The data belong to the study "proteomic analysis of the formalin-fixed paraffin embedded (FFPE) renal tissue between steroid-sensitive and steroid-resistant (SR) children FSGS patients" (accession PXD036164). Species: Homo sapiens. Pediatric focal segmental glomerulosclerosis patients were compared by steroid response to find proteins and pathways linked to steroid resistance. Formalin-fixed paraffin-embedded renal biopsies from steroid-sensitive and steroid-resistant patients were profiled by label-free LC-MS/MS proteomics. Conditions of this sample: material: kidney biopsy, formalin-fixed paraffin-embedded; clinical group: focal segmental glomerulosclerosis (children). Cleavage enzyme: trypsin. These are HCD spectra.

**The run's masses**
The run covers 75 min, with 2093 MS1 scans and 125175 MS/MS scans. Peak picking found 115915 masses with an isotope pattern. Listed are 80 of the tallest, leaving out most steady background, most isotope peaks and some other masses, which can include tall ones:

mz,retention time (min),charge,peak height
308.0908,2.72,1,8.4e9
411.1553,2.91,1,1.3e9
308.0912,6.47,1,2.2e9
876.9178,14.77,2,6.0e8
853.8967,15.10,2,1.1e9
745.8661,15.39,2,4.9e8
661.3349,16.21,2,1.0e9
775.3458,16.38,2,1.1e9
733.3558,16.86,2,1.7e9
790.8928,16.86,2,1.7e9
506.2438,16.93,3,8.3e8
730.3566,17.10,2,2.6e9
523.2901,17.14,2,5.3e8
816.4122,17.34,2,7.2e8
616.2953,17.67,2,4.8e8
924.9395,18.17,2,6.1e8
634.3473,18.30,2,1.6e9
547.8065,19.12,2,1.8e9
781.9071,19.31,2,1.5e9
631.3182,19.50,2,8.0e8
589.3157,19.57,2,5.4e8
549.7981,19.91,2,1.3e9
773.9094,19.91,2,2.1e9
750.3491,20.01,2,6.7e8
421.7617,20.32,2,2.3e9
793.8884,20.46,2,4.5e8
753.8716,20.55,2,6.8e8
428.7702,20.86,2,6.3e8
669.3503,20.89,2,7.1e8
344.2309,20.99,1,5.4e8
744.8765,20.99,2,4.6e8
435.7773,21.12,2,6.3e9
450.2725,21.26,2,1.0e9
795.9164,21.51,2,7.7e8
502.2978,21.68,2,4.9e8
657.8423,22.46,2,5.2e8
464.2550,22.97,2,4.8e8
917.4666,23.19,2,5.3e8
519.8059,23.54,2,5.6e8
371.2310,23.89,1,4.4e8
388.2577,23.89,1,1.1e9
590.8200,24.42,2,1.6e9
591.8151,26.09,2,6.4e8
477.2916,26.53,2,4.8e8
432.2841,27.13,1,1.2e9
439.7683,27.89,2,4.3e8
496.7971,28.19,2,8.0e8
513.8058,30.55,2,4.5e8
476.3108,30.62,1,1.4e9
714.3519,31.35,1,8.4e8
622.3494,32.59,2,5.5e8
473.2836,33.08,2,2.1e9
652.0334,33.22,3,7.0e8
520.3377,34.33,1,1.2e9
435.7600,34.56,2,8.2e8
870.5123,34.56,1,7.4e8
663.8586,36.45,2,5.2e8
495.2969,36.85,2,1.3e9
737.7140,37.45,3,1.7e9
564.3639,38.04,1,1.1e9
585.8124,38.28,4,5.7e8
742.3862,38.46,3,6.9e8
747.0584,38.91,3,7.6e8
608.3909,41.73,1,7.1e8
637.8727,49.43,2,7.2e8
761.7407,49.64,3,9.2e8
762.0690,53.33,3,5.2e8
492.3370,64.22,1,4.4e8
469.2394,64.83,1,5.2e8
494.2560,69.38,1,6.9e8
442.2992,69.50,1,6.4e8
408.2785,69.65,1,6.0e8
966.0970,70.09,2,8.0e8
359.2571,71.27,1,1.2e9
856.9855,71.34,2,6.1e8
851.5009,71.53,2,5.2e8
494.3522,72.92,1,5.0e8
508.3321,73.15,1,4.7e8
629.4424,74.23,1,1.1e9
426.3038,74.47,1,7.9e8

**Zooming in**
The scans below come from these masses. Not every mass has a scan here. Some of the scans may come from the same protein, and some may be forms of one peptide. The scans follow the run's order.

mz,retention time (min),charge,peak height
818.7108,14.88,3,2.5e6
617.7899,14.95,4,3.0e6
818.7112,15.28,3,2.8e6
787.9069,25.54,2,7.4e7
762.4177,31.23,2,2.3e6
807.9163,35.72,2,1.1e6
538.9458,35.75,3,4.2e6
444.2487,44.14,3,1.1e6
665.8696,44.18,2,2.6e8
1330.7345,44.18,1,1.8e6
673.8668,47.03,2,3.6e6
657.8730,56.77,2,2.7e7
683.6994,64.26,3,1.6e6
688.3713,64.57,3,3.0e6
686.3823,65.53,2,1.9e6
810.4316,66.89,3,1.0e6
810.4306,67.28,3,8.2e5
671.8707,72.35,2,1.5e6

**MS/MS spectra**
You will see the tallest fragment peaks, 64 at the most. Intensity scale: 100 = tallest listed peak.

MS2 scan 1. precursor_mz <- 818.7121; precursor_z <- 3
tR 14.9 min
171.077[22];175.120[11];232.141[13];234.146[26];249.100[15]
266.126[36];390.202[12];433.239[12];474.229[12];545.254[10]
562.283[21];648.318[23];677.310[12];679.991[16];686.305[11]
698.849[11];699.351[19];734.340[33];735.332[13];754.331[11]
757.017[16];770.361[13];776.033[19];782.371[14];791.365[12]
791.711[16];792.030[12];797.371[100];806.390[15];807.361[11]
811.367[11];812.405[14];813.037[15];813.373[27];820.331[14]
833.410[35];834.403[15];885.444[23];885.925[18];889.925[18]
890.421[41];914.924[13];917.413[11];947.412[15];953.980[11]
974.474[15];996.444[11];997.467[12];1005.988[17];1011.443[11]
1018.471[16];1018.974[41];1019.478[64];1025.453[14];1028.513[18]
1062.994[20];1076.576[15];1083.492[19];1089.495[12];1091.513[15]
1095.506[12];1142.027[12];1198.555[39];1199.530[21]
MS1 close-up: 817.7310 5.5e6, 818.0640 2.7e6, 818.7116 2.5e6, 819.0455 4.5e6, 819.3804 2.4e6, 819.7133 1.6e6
Possible peptides:
#1 HQGVM(ox)VGMGQK(me)DC(cam)YVGDEAQSK	doubtful, 20%
#2 HQGVMVGM(ox)GQK(me)DC(cam)YVGDEAQSK	doubtful, 10%
#3 HQGVM(ox)VGMGQKD(me)C(cam)YVGDEAQSK	doubtful, 5%
Protein: Beta-actin-like protein 2 (ACTBL2, Q562R1), if the peptide is right
Fragment ions (first sequence): y2 234.15 | b2-NH3 249.10 | b2 266.13 | y4 433.24 | y5-NH3 545.25 | y5 562.28 | y6 677.31 | y7 734.34 | precursor-CH4SO+++ 797.37 | precursor-NH3+++ 813.04 | precursor-NH3+++ isotope 813.37 | y8 833.41 | y9 996.44 | b18++ 1011.44

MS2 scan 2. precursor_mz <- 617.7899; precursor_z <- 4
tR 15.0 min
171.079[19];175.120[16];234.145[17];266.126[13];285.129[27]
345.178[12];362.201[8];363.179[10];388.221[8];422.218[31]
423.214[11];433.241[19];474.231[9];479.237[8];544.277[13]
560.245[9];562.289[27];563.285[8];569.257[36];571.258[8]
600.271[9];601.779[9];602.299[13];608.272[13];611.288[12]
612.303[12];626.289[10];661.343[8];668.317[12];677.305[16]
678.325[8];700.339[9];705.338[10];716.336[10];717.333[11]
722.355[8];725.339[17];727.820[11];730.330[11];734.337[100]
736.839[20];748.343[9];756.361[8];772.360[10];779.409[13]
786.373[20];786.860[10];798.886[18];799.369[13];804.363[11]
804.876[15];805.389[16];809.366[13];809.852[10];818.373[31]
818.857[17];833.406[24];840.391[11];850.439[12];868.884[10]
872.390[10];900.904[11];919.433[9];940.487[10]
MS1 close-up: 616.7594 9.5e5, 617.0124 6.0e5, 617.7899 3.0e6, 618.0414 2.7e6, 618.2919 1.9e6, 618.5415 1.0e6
Possible peptides:
#1 HQGVM(ox)VGMGQK(me2)DC(cam)YVGDEAQSK	leaning, 80%
Protein: Beta-actin-like protein 2 (ACTBL2, Q562R1), if the peptide is right
Fragment ions: y2 234.15 | b2 266.13 | b5++ 285.13 | y3-NH3 345.18 | y3 362.20 | b7++ 363.18 | b4 422.22 | y4 433.24 | y5-H2O 544.28 | y5 562.29 | b5 569.26 | b7-CH4SO 661.34 | b6 668.32 | y6 677.31 | y12-H2O++ 705.34 | y7-H2O 716.34 | b7 725.34 | b13-H2O++ 727.82 | y7 734.34 | b13++ 736.84 | b14-H2O++ 809.37 | b14-NH3++ 809.85 | b14++ 818.37 | y8 833.41 | y15++ 872.39 | y16++ 900.90

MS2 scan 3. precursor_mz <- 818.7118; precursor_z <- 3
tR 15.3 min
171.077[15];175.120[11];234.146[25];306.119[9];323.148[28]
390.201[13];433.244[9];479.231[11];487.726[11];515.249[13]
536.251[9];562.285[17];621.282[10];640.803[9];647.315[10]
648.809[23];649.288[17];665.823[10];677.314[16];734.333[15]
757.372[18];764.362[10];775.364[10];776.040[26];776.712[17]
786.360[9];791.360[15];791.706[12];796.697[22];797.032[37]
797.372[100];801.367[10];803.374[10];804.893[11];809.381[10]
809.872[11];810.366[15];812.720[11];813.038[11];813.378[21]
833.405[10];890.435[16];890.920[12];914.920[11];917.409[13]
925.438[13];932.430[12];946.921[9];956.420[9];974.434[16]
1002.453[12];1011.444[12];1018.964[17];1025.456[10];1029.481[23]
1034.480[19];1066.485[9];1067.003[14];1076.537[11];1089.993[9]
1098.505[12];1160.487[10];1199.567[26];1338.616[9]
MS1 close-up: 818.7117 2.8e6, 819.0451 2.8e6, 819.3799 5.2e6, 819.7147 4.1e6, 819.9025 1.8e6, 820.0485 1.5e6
Possible peptides:
#1 HQGVM(ox)VGMGQK(me)DC(cam)YVGDEAQSK	doubtful, 15%
#2 HQGVMVGM(ox)GQK(me)DC(cam)YVGDEAQSK	doubtful, 15%
#3 HQGVM(ox)VGMGQKD(me)C(cam)YVGDEAQSK	doubtful, 5%
Protein: Beta-actin-like protein 2 (ACTBL2, Q562R1), if the peptide is right
Fragment ions (first sequence): y2 234.15 | b3-NH3 306.12 | b3 323.15 | y4 433.24 | y5 562.29 | b12-H2O++ 640.80 | y6 677.31 | y7 734.33 | y14-NH3++ 791.36 | precursor-CH4SO+++ 797.37 | precursor-NH3+++ 813.04 | precursor-NH3+++ isotope 813.38 | y8 833.41 | b17++ 946.92 | b18++ 1011.44 | y19-CH4SO++ 1034.48 | y19++ 1066.49

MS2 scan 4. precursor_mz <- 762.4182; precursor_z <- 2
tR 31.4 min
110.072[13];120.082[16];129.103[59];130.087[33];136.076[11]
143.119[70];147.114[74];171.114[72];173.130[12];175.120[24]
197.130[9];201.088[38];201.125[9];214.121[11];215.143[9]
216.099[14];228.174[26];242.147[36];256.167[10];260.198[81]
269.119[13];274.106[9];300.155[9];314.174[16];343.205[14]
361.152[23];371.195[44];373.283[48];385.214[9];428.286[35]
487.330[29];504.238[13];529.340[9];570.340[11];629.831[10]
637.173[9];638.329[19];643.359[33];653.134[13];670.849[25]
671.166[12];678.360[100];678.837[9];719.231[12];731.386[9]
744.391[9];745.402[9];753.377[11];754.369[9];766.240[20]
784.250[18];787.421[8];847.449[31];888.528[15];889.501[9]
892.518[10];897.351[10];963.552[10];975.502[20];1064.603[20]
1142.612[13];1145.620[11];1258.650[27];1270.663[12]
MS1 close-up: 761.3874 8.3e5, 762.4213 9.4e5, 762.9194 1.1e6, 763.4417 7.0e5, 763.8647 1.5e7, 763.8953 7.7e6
Possible peptides:
#1 VNM(ox)VTASYITPALK	confident, 99%
Protein: Alpha-aminoadipic semialdehyde synthase, mitochondrial (AASS, Q9UDR5)
Fragment ions: y1-H2O 129.10 | y1-NH3 130.09 | imm(Y) 136.08 | y1 147.11 | b2 214.12 | y2 260.20 | b3 361.15 | y4 428.29 | y5 529.34 | y8 892.52 | y9 963.55 | y10 1064.60

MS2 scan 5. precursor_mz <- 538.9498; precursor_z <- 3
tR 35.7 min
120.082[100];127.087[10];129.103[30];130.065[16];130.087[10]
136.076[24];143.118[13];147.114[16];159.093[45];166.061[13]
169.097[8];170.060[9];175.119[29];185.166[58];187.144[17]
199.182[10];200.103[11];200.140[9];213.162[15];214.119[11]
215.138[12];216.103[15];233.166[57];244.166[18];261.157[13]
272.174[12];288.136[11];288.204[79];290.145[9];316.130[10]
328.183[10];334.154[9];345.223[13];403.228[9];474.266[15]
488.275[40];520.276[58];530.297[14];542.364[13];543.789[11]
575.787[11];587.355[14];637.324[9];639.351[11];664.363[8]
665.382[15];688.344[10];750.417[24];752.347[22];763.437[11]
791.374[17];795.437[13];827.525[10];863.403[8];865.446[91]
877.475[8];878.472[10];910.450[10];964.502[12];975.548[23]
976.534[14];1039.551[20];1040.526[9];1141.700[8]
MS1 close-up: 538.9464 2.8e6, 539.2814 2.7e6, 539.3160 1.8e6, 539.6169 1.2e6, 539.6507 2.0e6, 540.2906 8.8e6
Possible peptides:
#1 LFWEPM(ox)K(fo)VHDIR	leaning, 80%
#2 LFWEP(ox)MK(fo)VHDIR	doubtful, 10%
Protein: Glutathione peroxidase 3 (GPX3, P22352) (or a close relative)
Fragment ions (first sequence): imm(F) 120.08 | imm(W) 159.09 | y1 175.12 | a2 233.17 | b2 261.16 | y2 288.20 | y3 403.23 | y8-CH4SO++ 488.28 | y8++ 520.28 | y9-H2O++ 575.79 | y5 639.35 | y6 795.44 | y8 1039.55

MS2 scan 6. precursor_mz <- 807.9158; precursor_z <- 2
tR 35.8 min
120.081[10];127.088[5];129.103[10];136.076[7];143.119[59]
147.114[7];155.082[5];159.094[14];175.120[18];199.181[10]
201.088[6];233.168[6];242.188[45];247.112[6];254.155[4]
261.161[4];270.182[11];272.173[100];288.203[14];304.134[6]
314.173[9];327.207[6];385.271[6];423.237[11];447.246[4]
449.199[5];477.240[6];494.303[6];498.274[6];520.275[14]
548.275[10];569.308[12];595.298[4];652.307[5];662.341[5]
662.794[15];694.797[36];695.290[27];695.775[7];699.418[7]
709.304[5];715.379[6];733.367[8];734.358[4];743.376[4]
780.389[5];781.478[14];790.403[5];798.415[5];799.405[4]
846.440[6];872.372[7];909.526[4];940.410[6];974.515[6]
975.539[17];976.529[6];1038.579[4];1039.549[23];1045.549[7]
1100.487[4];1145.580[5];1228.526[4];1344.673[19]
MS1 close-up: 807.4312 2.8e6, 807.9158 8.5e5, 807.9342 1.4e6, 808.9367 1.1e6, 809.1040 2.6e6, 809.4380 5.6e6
Possible peptides: unassigned

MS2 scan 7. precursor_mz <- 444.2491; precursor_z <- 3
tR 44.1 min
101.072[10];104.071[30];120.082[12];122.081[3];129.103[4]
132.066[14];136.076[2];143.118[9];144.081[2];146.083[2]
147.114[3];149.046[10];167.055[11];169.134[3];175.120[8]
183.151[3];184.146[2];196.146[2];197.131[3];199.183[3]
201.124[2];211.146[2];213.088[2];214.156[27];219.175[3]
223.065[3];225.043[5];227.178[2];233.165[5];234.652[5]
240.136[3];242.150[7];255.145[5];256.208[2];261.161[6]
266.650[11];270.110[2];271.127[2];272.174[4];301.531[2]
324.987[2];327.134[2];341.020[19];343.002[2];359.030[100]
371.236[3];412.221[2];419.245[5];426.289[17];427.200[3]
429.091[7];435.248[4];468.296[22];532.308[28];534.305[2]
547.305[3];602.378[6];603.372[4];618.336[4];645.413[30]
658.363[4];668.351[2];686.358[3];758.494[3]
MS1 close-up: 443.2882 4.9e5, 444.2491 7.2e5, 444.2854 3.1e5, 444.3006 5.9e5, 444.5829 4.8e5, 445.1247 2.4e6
Possible peptides:
#1 FLVGPDGIPIM(ox)R	fairly confident, 90%
Protein: Glutathione peroxidase 3 (GPX3, P22352)
Fragment ions: imm(F) 120.08 | y1 175.12 | a2 233.17 | y4-CH4SO++ 234.65 | b2 261.16 | y4++ 266.65 | y4-CH4SO 468.30 | b7-H2O 668.35 | b7 686.36

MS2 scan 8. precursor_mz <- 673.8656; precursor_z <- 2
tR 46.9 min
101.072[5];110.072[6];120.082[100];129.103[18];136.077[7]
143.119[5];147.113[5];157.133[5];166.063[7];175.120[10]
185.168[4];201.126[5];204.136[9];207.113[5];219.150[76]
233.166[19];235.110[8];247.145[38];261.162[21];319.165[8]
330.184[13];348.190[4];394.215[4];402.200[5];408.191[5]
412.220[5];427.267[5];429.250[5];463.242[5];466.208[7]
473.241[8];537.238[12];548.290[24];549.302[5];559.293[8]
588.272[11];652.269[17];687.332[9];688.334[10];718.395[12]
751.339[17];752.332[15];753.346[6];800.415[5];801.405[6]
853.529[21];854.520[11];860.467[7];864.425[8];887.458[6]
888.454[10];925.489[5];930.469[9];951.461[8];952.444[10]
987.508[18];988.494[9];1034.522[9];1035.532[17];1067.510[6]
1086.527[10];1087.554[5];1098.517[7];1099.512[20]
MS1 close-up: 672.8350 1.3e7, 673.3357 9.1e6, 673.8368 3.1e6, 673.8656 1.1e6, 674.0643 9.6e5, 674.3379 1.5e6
Possible peptides:
#1 FLVGPDGIPIM(diox)R	fairly confident, 85%
Protein: Glutathione peroxidase 3 (GPX3, P22352)
Fragment ions: imm(F) 120.08 | y1 175.12 | a2 233.17 | b2 261.16 | y4 548.29 | y6 718.40 | y8 930.47 | y9 987.51

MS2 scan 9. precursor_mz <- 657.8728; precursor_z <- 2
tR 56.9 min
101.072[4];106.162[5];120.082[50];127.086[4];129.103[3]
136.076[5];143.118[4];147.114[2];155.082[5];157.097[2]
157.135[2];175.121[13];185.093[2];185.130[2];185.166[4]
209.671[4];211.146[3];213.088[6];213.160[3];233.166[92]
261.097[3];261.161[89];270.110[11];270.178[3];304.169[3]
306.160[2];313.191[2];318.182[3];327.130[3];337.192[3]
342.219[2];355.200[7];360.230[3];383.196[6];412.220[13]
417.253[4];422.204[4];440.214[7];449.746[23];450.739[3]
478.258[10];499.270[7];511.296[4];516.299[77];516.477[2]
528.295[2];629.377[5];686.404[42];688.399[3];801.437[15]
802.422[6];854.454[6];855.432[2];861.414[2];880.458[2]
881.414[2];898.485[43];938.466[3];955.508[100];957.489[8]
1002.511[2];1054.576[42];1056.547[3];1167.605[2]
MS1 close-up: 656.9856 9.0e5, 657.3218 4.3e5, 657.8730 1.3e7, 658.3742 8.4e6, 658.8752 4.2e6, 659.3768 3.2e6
Compared with scan 8, the neutral mass is about 31.99 Da lighter. The peaks in common include that scan's b2 and y1. Moved by the same mass: scan 8's y4 to 516.30, y6 to 686.40, y8 to 898.49, y9 to 955.51.
Possible peptides:
#1 FLVGPDGIPIMR	confident, 99%
Protein: Glutathione peroxidase 3 (GPX3, P22352)
Fragment ions: imm(F) 120.08 | int. GP-CO 127.09 | int. VG-CO 129.10 | int. GP 155.08 | int. VG 157.10 | y1 175.12 | int. PD-CO 185.09 | int. LV-CO 185.17 | int. IP 211.15 | int. PD 213.09 | int. LV 213.16 | a2 233.17 | b2 261.16 | int. GPD 270.11 | y2 306.16 | int. GPDG 327.13 | b3-H2O 342.22 | b3 360.23 | int. PDGI 383.20 | b4 417.25 | y8++ 449.75 | y9++ 478.26 | y4-NH3 499.27 | y4 516.30 | y5 629.38 | y6 686.40 | y7 801.44 | y8 898.49 | y9 955.51 | y10 1054.58

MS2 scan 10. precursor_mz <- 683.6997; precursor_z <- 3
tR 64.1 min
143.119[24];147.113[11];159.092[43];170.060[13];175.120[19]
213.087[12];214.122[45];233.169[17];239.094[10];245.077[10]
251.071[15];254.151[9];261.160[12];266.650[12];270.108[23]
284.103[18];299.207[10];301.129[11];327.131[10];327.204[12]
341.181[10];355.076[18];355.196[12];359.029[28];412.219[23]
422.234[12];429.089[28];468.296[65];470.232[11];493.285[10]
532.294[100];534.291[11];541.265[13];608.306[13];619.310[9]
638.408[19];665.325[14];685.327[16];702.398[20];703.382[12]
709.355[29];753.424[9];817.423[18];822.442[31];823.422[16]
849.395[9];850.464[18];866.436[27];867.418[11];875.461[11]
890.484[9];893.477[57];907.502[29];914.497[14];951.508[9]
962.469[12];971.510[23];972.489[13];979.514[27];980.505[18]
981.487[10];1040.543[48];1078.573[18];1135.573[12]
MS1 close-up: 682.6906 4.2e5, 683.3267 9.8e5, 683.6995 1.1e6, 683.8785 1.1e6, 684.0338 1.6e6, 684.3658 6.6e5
Compared with scan 7, the neutral mass is about 718.35 Da heavier. Recurring here: that scan's y1 and y4++. Moved by the same mass: scan 7's b2 to 979.51 (b7 here).
Possible peptides:
#1 WNFEK(me)FLVGPDGIPIM(ox)R	tentative, 60%
#2 WNFE(me)KFLVGPDGIPIM(ox)R	doubtful, 20%
#3 WNFE(me)KFLVGPDGIP(ox)IMR	doubtful, 5%
Protein: Glutathione peroxidase 3 (GPX3, P22352)
Fragment ions (first sequence): imm(W) 159.09 | y1 175.12 | int. VGP 254.15 | y4++ 266.65 | int. GPD 270.11 | b2-NH3 284.10 | b2 301.13 | int. GPDG 327.13 | y4-CH4SO 468.30 | y4 532.29 | b10-NH3++ 608.31 | b11-H2O++ 665.33 | y6 702.40 | y7-CH4SO 753.42 | y7 817.42 | b6-NH3 849.40 | b6 866.44 | y9-CH4SO 907.50 | a7 951.51 | b7-NH3 962.47 | y9 971.51 | b7 979.51 | b8 1078.57

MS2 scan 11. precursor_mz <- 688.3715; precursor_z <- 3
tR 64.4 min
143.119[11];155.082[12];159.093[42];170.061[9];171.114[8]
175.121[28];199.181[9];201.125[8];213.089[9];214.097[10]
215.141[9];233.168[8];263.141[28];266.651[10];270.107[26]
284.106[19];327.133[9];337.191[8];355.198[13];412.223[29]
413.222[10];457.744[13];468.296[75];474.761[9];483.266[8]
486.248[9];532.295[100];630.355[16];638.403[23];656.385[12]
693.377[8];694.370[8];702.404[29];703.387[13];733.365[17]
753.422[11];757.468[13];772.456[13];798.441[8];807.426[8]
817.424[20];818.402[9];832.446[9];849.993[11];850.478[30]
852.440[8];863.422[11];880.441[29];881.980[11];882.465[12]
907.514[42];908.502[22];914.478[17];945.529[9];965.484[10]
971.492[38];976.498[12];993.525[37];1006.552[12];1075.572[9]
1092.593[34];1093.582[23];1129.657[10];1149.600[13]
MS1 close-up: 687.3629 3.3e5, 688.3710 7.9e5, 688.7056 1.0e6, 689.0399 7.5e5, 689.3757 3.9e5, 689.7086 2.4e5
Compared with scan 7, the neutral mass is about 732.37 Da heavier. Recurring here: that scan's y1 and y4++. Shifted by that mass: scan 7's b2 to 993.53 (b7 here).
Possible peptides:
#1 WNFEK(me2)FLVGPDGIPIM(ox)R	leaning, 70%
#2 WNFEK(me2)FLVGPDGIP(ox)IMR	doubtful, 15%
Protein: Glutathione peroxidase 3 (GPX3, P22352)
Fragment ions (first sequence): int. GI-CO 143.12 | int. GP 155.08 | imm(W) 159.09 | int. GI 171.11 | y1 175.12 | int. PD 213.09 | y4++ 266.65 | int. GPD 270.11 | b2-NH3 284.11 | int. GPDG 327.13 | y8++ 457.74 | y4-CH4SO 468.30 | y9++ 486.25 | y4 532.30 | y6-CH4SO 638.40 | y6 702.40 | b5 733.37 | y7 817.42 | y8-CH4SO 850.48 | a6 852.44 | b6-NH3 863.42 | b6 880.44 | y15++ 881.98 | y8 914.48 | y9 971.49 | b7-NH3 976.50 | b7 993.53 | b8-NH3 1075.57 | b8 1092.59 | b9 1149.60

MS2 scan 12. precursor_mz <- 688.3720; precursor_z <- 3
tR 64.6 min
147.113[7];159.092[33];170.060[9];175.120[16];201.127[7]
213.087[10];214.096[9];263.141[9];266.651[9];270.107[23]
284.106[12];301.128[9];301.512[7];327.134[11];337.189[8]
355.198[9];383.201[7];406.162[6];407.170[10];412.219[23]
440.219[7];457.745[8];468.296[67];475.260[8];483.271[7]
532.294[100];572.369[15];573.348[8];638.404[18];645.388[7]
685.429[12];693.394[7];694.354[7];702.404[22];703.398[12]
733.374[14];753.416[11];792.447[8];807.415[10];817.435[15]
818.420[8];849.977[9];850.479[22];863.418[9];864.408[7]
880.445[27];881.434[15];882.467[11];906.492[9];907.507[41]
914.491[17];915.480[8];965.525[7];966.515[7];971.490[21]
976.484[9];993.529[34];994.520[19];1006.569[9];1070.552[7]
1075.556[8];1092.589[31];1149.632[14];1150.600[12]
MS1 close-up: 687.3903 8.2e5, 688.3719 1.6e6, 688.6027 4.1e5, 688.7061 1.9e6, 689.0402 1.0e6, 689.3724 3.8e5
Relative to scan 7, the neutral mass is about 732.37 Da heavier. Shared peaks include that scan's y1 and y4++. Shifted by that mass: scan 7's b2 to 993.53 (b7 here).
Possible peptides:
#1 WNFEK(me2)FLVGPDGIPIM(ox)R	leaning, 70%
#2 WNFEK(me2)FLVGPDGIP(ox)IMR	doubtful, 15%
Protein: Glutathione peroxidase 3 (GPX3, P22352)
Fragment ions (first sequence): imm(W) 159.09 | y1 175.12 | int. PD 213.09 | y4++ 266.65 | b2-NH3 284.11 | b2 301.13 | int. GPDG 327.13 | y8++ 457.75 | y4-CH4SO 468.30 | y4 532.29 | y6-CH4SO 638.40 | y5 645.39 | y6 702.40 | b5 733.37 | y7 817.44 | y8-CH4SO 850.48 | b6-NH3 863.42 | b6 880.45 | y9-CH4SO 907.51 | y8 914.49 | a7 965.53 | y9 971.49 | b7-NH3 976.48 | b7 993.53 | y10-CH4SO 1006.57 | y10 1070.55 | b8-NH3 1075.56 | b8 1092.59 | b9 1149.63

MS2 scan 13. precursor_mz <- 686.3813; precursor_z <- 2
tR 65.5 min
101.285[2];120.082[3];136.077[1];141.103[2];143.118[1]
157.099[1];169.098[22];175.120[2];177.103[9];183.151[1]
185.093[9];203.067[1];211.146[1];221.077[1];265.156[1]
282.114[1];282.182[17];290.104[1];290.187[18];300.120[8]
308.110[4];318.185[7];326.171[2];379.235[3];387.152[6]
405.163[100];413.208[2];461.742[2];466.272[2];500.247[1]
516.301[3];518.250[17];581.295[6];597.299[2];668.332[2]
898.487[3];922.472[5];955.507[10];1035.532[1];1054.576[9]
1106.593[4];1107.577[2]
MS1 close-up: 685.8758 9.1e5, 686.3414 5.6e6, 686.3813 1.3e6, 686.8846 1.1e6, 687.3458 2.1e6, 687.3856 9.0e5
Possible peptides:
#1 (cam)-FLVGPDGIPIMR	tentative, 40%
Protein: Glutathione peroxidase 3 (GPX3, P22352), if the peptide is right
Fragment ions: imm(F) 120.08 | y1 175.12 | a1 177.10 | a2 290.19 | b2 318.19 | y4 516.30 | y8 898.49 | y9 955.51 | y10 1054.58

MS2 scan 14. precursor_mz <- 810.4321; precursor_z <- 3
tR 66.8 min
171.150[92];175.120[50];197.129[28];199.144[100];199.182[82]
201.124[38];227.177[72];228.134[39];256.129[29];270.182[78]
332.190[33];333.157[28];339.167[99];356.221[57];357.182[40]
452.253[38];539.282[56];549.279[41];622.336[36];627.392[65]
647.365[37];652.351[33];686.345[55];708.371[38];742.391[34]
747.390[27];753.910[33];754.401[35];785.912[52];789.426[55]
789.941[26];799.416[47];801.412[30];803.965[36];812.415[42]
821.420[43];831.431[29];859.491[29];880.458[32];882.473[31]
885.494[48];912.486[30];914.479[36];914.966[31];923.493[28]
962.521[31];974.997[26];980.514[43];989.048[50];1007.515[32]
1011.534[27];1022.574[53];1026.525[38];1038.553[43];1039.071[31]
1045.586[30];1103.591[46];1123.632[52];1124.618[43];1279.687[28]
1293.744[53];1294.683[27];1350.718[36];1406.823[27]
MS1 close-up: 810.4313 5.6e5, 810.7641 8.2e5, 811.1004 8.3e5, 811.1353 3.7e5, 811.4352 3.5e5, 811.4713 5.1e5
Possible peptides:
#1 VVAFGQWAGVAGM(ox)INILHGM(ox)GLR	fairly confident, 90%
Protein: Alpha-aminoadipic semialdehyde synthase, mitochondrial (AASS, Q9UDR5)
Fragment ions: a2 171.15 | y1 175.12 | b2 199.14 | int. AGV 228.13 | b3 270.18 | int. FGQ 333.16 | y5 549.28 | y6 686.35 | y15-CH4SO++ 753.91 | y15++ 785.91 | y7 799.42 | y16++ 821.42 | y17-CH4SO++ 882.47 | y17++ 914.48

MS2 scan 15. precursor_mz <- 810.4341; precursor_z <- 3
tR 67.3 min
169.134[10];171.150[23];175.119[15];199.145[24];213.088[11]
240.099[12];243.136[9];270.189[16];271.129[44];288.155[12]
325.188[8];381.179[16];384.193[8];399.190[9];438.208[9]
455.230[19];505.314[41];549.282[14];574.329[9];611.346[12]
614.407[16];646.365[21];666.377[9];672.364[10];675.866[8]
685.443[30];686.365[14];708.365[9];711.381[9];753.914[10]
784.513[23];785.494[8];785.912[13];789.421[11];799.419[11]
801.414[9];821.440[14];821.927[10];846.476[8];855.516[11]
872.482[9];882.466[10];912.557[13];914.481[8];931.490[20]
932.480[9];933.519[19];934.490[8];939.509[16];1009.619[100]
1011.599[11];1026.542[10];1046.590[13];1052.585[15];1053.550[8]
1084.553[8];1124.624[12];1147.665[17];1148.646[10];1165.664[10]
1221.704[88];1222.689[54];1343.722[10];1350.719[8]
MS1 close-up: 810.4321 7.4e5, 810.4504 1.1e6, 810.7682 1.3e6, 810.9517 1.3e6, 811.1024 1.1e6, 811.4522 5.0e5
Same precursor as scan 14 and at about the same time. Recurring here: scan 14's b2, y1, y5, y7, y15++ and y17++.
Possible peptides:
#1 VVAFGQWAGVAGM(ox)INILHGM(ox)GLR	fairly confident, 90%
Protein: Alpha-aminoadipic semialdehyde synthase, mitochondrial (AASS, Q9UDR5)
Fragment ions: a2 171.15 | y1 175.12 | b2 199.15 | y5 549.28 | y15-CH4SO++ 753.91 | y15++ 785.91 | y7 799.42 | y16++ 821.44 | y17-CH4SO++ 882.47 | y17++ 914.48 | b18-NH3++ 932.48 | y9 1026.54

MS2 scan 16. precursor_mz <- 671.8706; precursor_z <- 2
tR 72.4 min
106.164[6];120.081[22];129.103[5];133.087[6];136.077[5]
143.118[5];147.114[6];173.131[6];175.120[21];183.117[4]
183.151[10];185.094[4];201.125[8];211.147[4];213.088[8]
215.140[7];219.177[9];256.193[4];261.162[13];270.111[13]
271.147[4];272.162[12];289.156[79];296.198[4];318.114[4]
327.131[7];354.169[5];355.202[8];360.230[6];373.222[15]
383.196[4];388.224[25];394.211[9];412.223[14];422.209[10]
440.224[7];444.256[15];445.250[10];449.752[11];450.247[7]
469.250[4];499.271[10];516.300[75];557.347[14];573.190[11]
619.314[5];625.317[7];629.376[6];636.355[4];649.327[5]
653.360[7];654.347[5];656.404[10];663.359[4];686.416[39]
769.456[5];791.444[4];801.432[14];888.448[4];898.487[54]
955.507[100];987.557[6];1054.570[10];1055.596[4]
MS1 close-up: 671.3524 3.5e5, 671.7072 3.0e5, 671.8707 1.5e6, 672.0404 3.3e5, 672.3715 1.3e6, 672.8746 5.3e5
Against scan 9, this peptide measures about 28.00 Da heavier. Recurring here: scan 9's y1, y4, y5, y7, y8, y8++, y9 and y10. Moved by the same mass: scan 9's b2 to 289.16, b3 to 388.22, b4 to 445.25.
Possible peptides:
#1 (fo)-FLVGPDGIPIMR	fairly confident, 85%
Protein: Glutathione peroxidase 3 (GPX3, P22352)
Fragment ions: imm(F) 120.08 | y1 175.12 | int. IP-CO 183.15 | int. PD-CO 185.09 | int. IP 211.15 | int. PD 213.09 | a2 261.16 | int. GPD 270.11 | b2-H2O 271.15 | b2 289.16 | int. GPDG 327.13 | a3 360.23 | int. PDGI 383.20 | b3 388.22 | b4 445.25 | y8++ 449.75 | y9-H2O++ 469.25 | y4-NH3 499.27 | y4 516.30 | y5 629.38 | precursor-NH3++ 663.36 | y7 801.43 | y8 898.49 | y9 955.51 | y10 1054.57

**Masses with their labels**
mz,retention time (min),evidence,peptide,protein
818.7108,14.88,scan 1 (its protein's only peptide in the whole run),HQGVM(ox)VGMGQK(me)DC(cam)YVGDEAQSK (only a guess),"ACTBL2, if the peptide is right (rests on one peptide)"
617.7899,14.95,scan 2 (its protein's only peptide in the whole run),HQGVM(ox)VGMGQK(me2)DC(cam)YVGDEAQSK (uncertain),"ACTBL2, if the peptide is right (rests on one peptide)"
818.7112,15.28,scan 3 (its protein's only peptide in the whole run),HQGVM(ox)VGMGQK(me)DC(cam)YVGDEAQSK (only a guess),"ACTBL2, if the peptide is right (rests on one peptide)"
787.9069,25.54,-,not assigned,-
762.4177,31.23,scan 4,VNM(ox)VTASYITPALK,AASS
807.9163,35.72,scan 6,not assigned,-
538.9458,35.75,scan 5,LFWEPM(ox)K(fo)VHDIR (site uncertain),GPX3 (or a close relative)
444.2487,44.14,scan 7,FLVGPDGIPIM(ox)R,GPX3
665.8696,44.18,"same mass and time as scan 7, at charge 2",FLVGPDGIPIM(ox)R,GPX3
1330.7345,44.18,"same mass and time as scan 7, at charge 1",FLVGPDGIPIM(ox)R,GPX3
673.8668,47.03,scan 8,FLVGPDGIPIM(diox)R,GPX3
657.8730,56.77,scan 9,FLVGPDGIPIMR,GPX3
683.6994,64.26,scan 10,WNFEK(me)FLVGPDGIPIM(ox)R (site uncertain),GPX3
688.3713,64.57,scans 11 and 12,WNFEK(me2)FLVGPDGIPIM(ox)R (site uncertain),GPX3
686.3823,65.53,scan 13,(cam)-FLVGPDGIPIMR (only a guess),"GPX3, if the peptide is right"
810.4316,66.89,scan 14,VVAFGQWAGVAGM(ox)INILHGM(ox)GLR,AASS
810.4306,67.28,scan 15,VVAFGQWAGVAGM(ox)INILHGM(ox)GLR,AASS
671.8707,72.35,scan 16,(fo)-FLVGPDGIPIMR,GPX3

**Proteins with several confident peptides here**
- Scans 4, 14 and 15: 2 peptides of Alpha-aminoadipic semialdehyde synthase, mitochondrial (AASS, Q9UDR5). These scans cover residues 147-169 and 571-584 of its 926 residues.
- Scans 5, 7, 8, 9, 10, 11, 12 and 16: 3 peptides of Glutathione peroxidase 3 (GPX3, P22352). These scans cover residues 169-197 of its 226 residues. 1 of the peptides could also come from a close relative. Scan 13 may belong here too.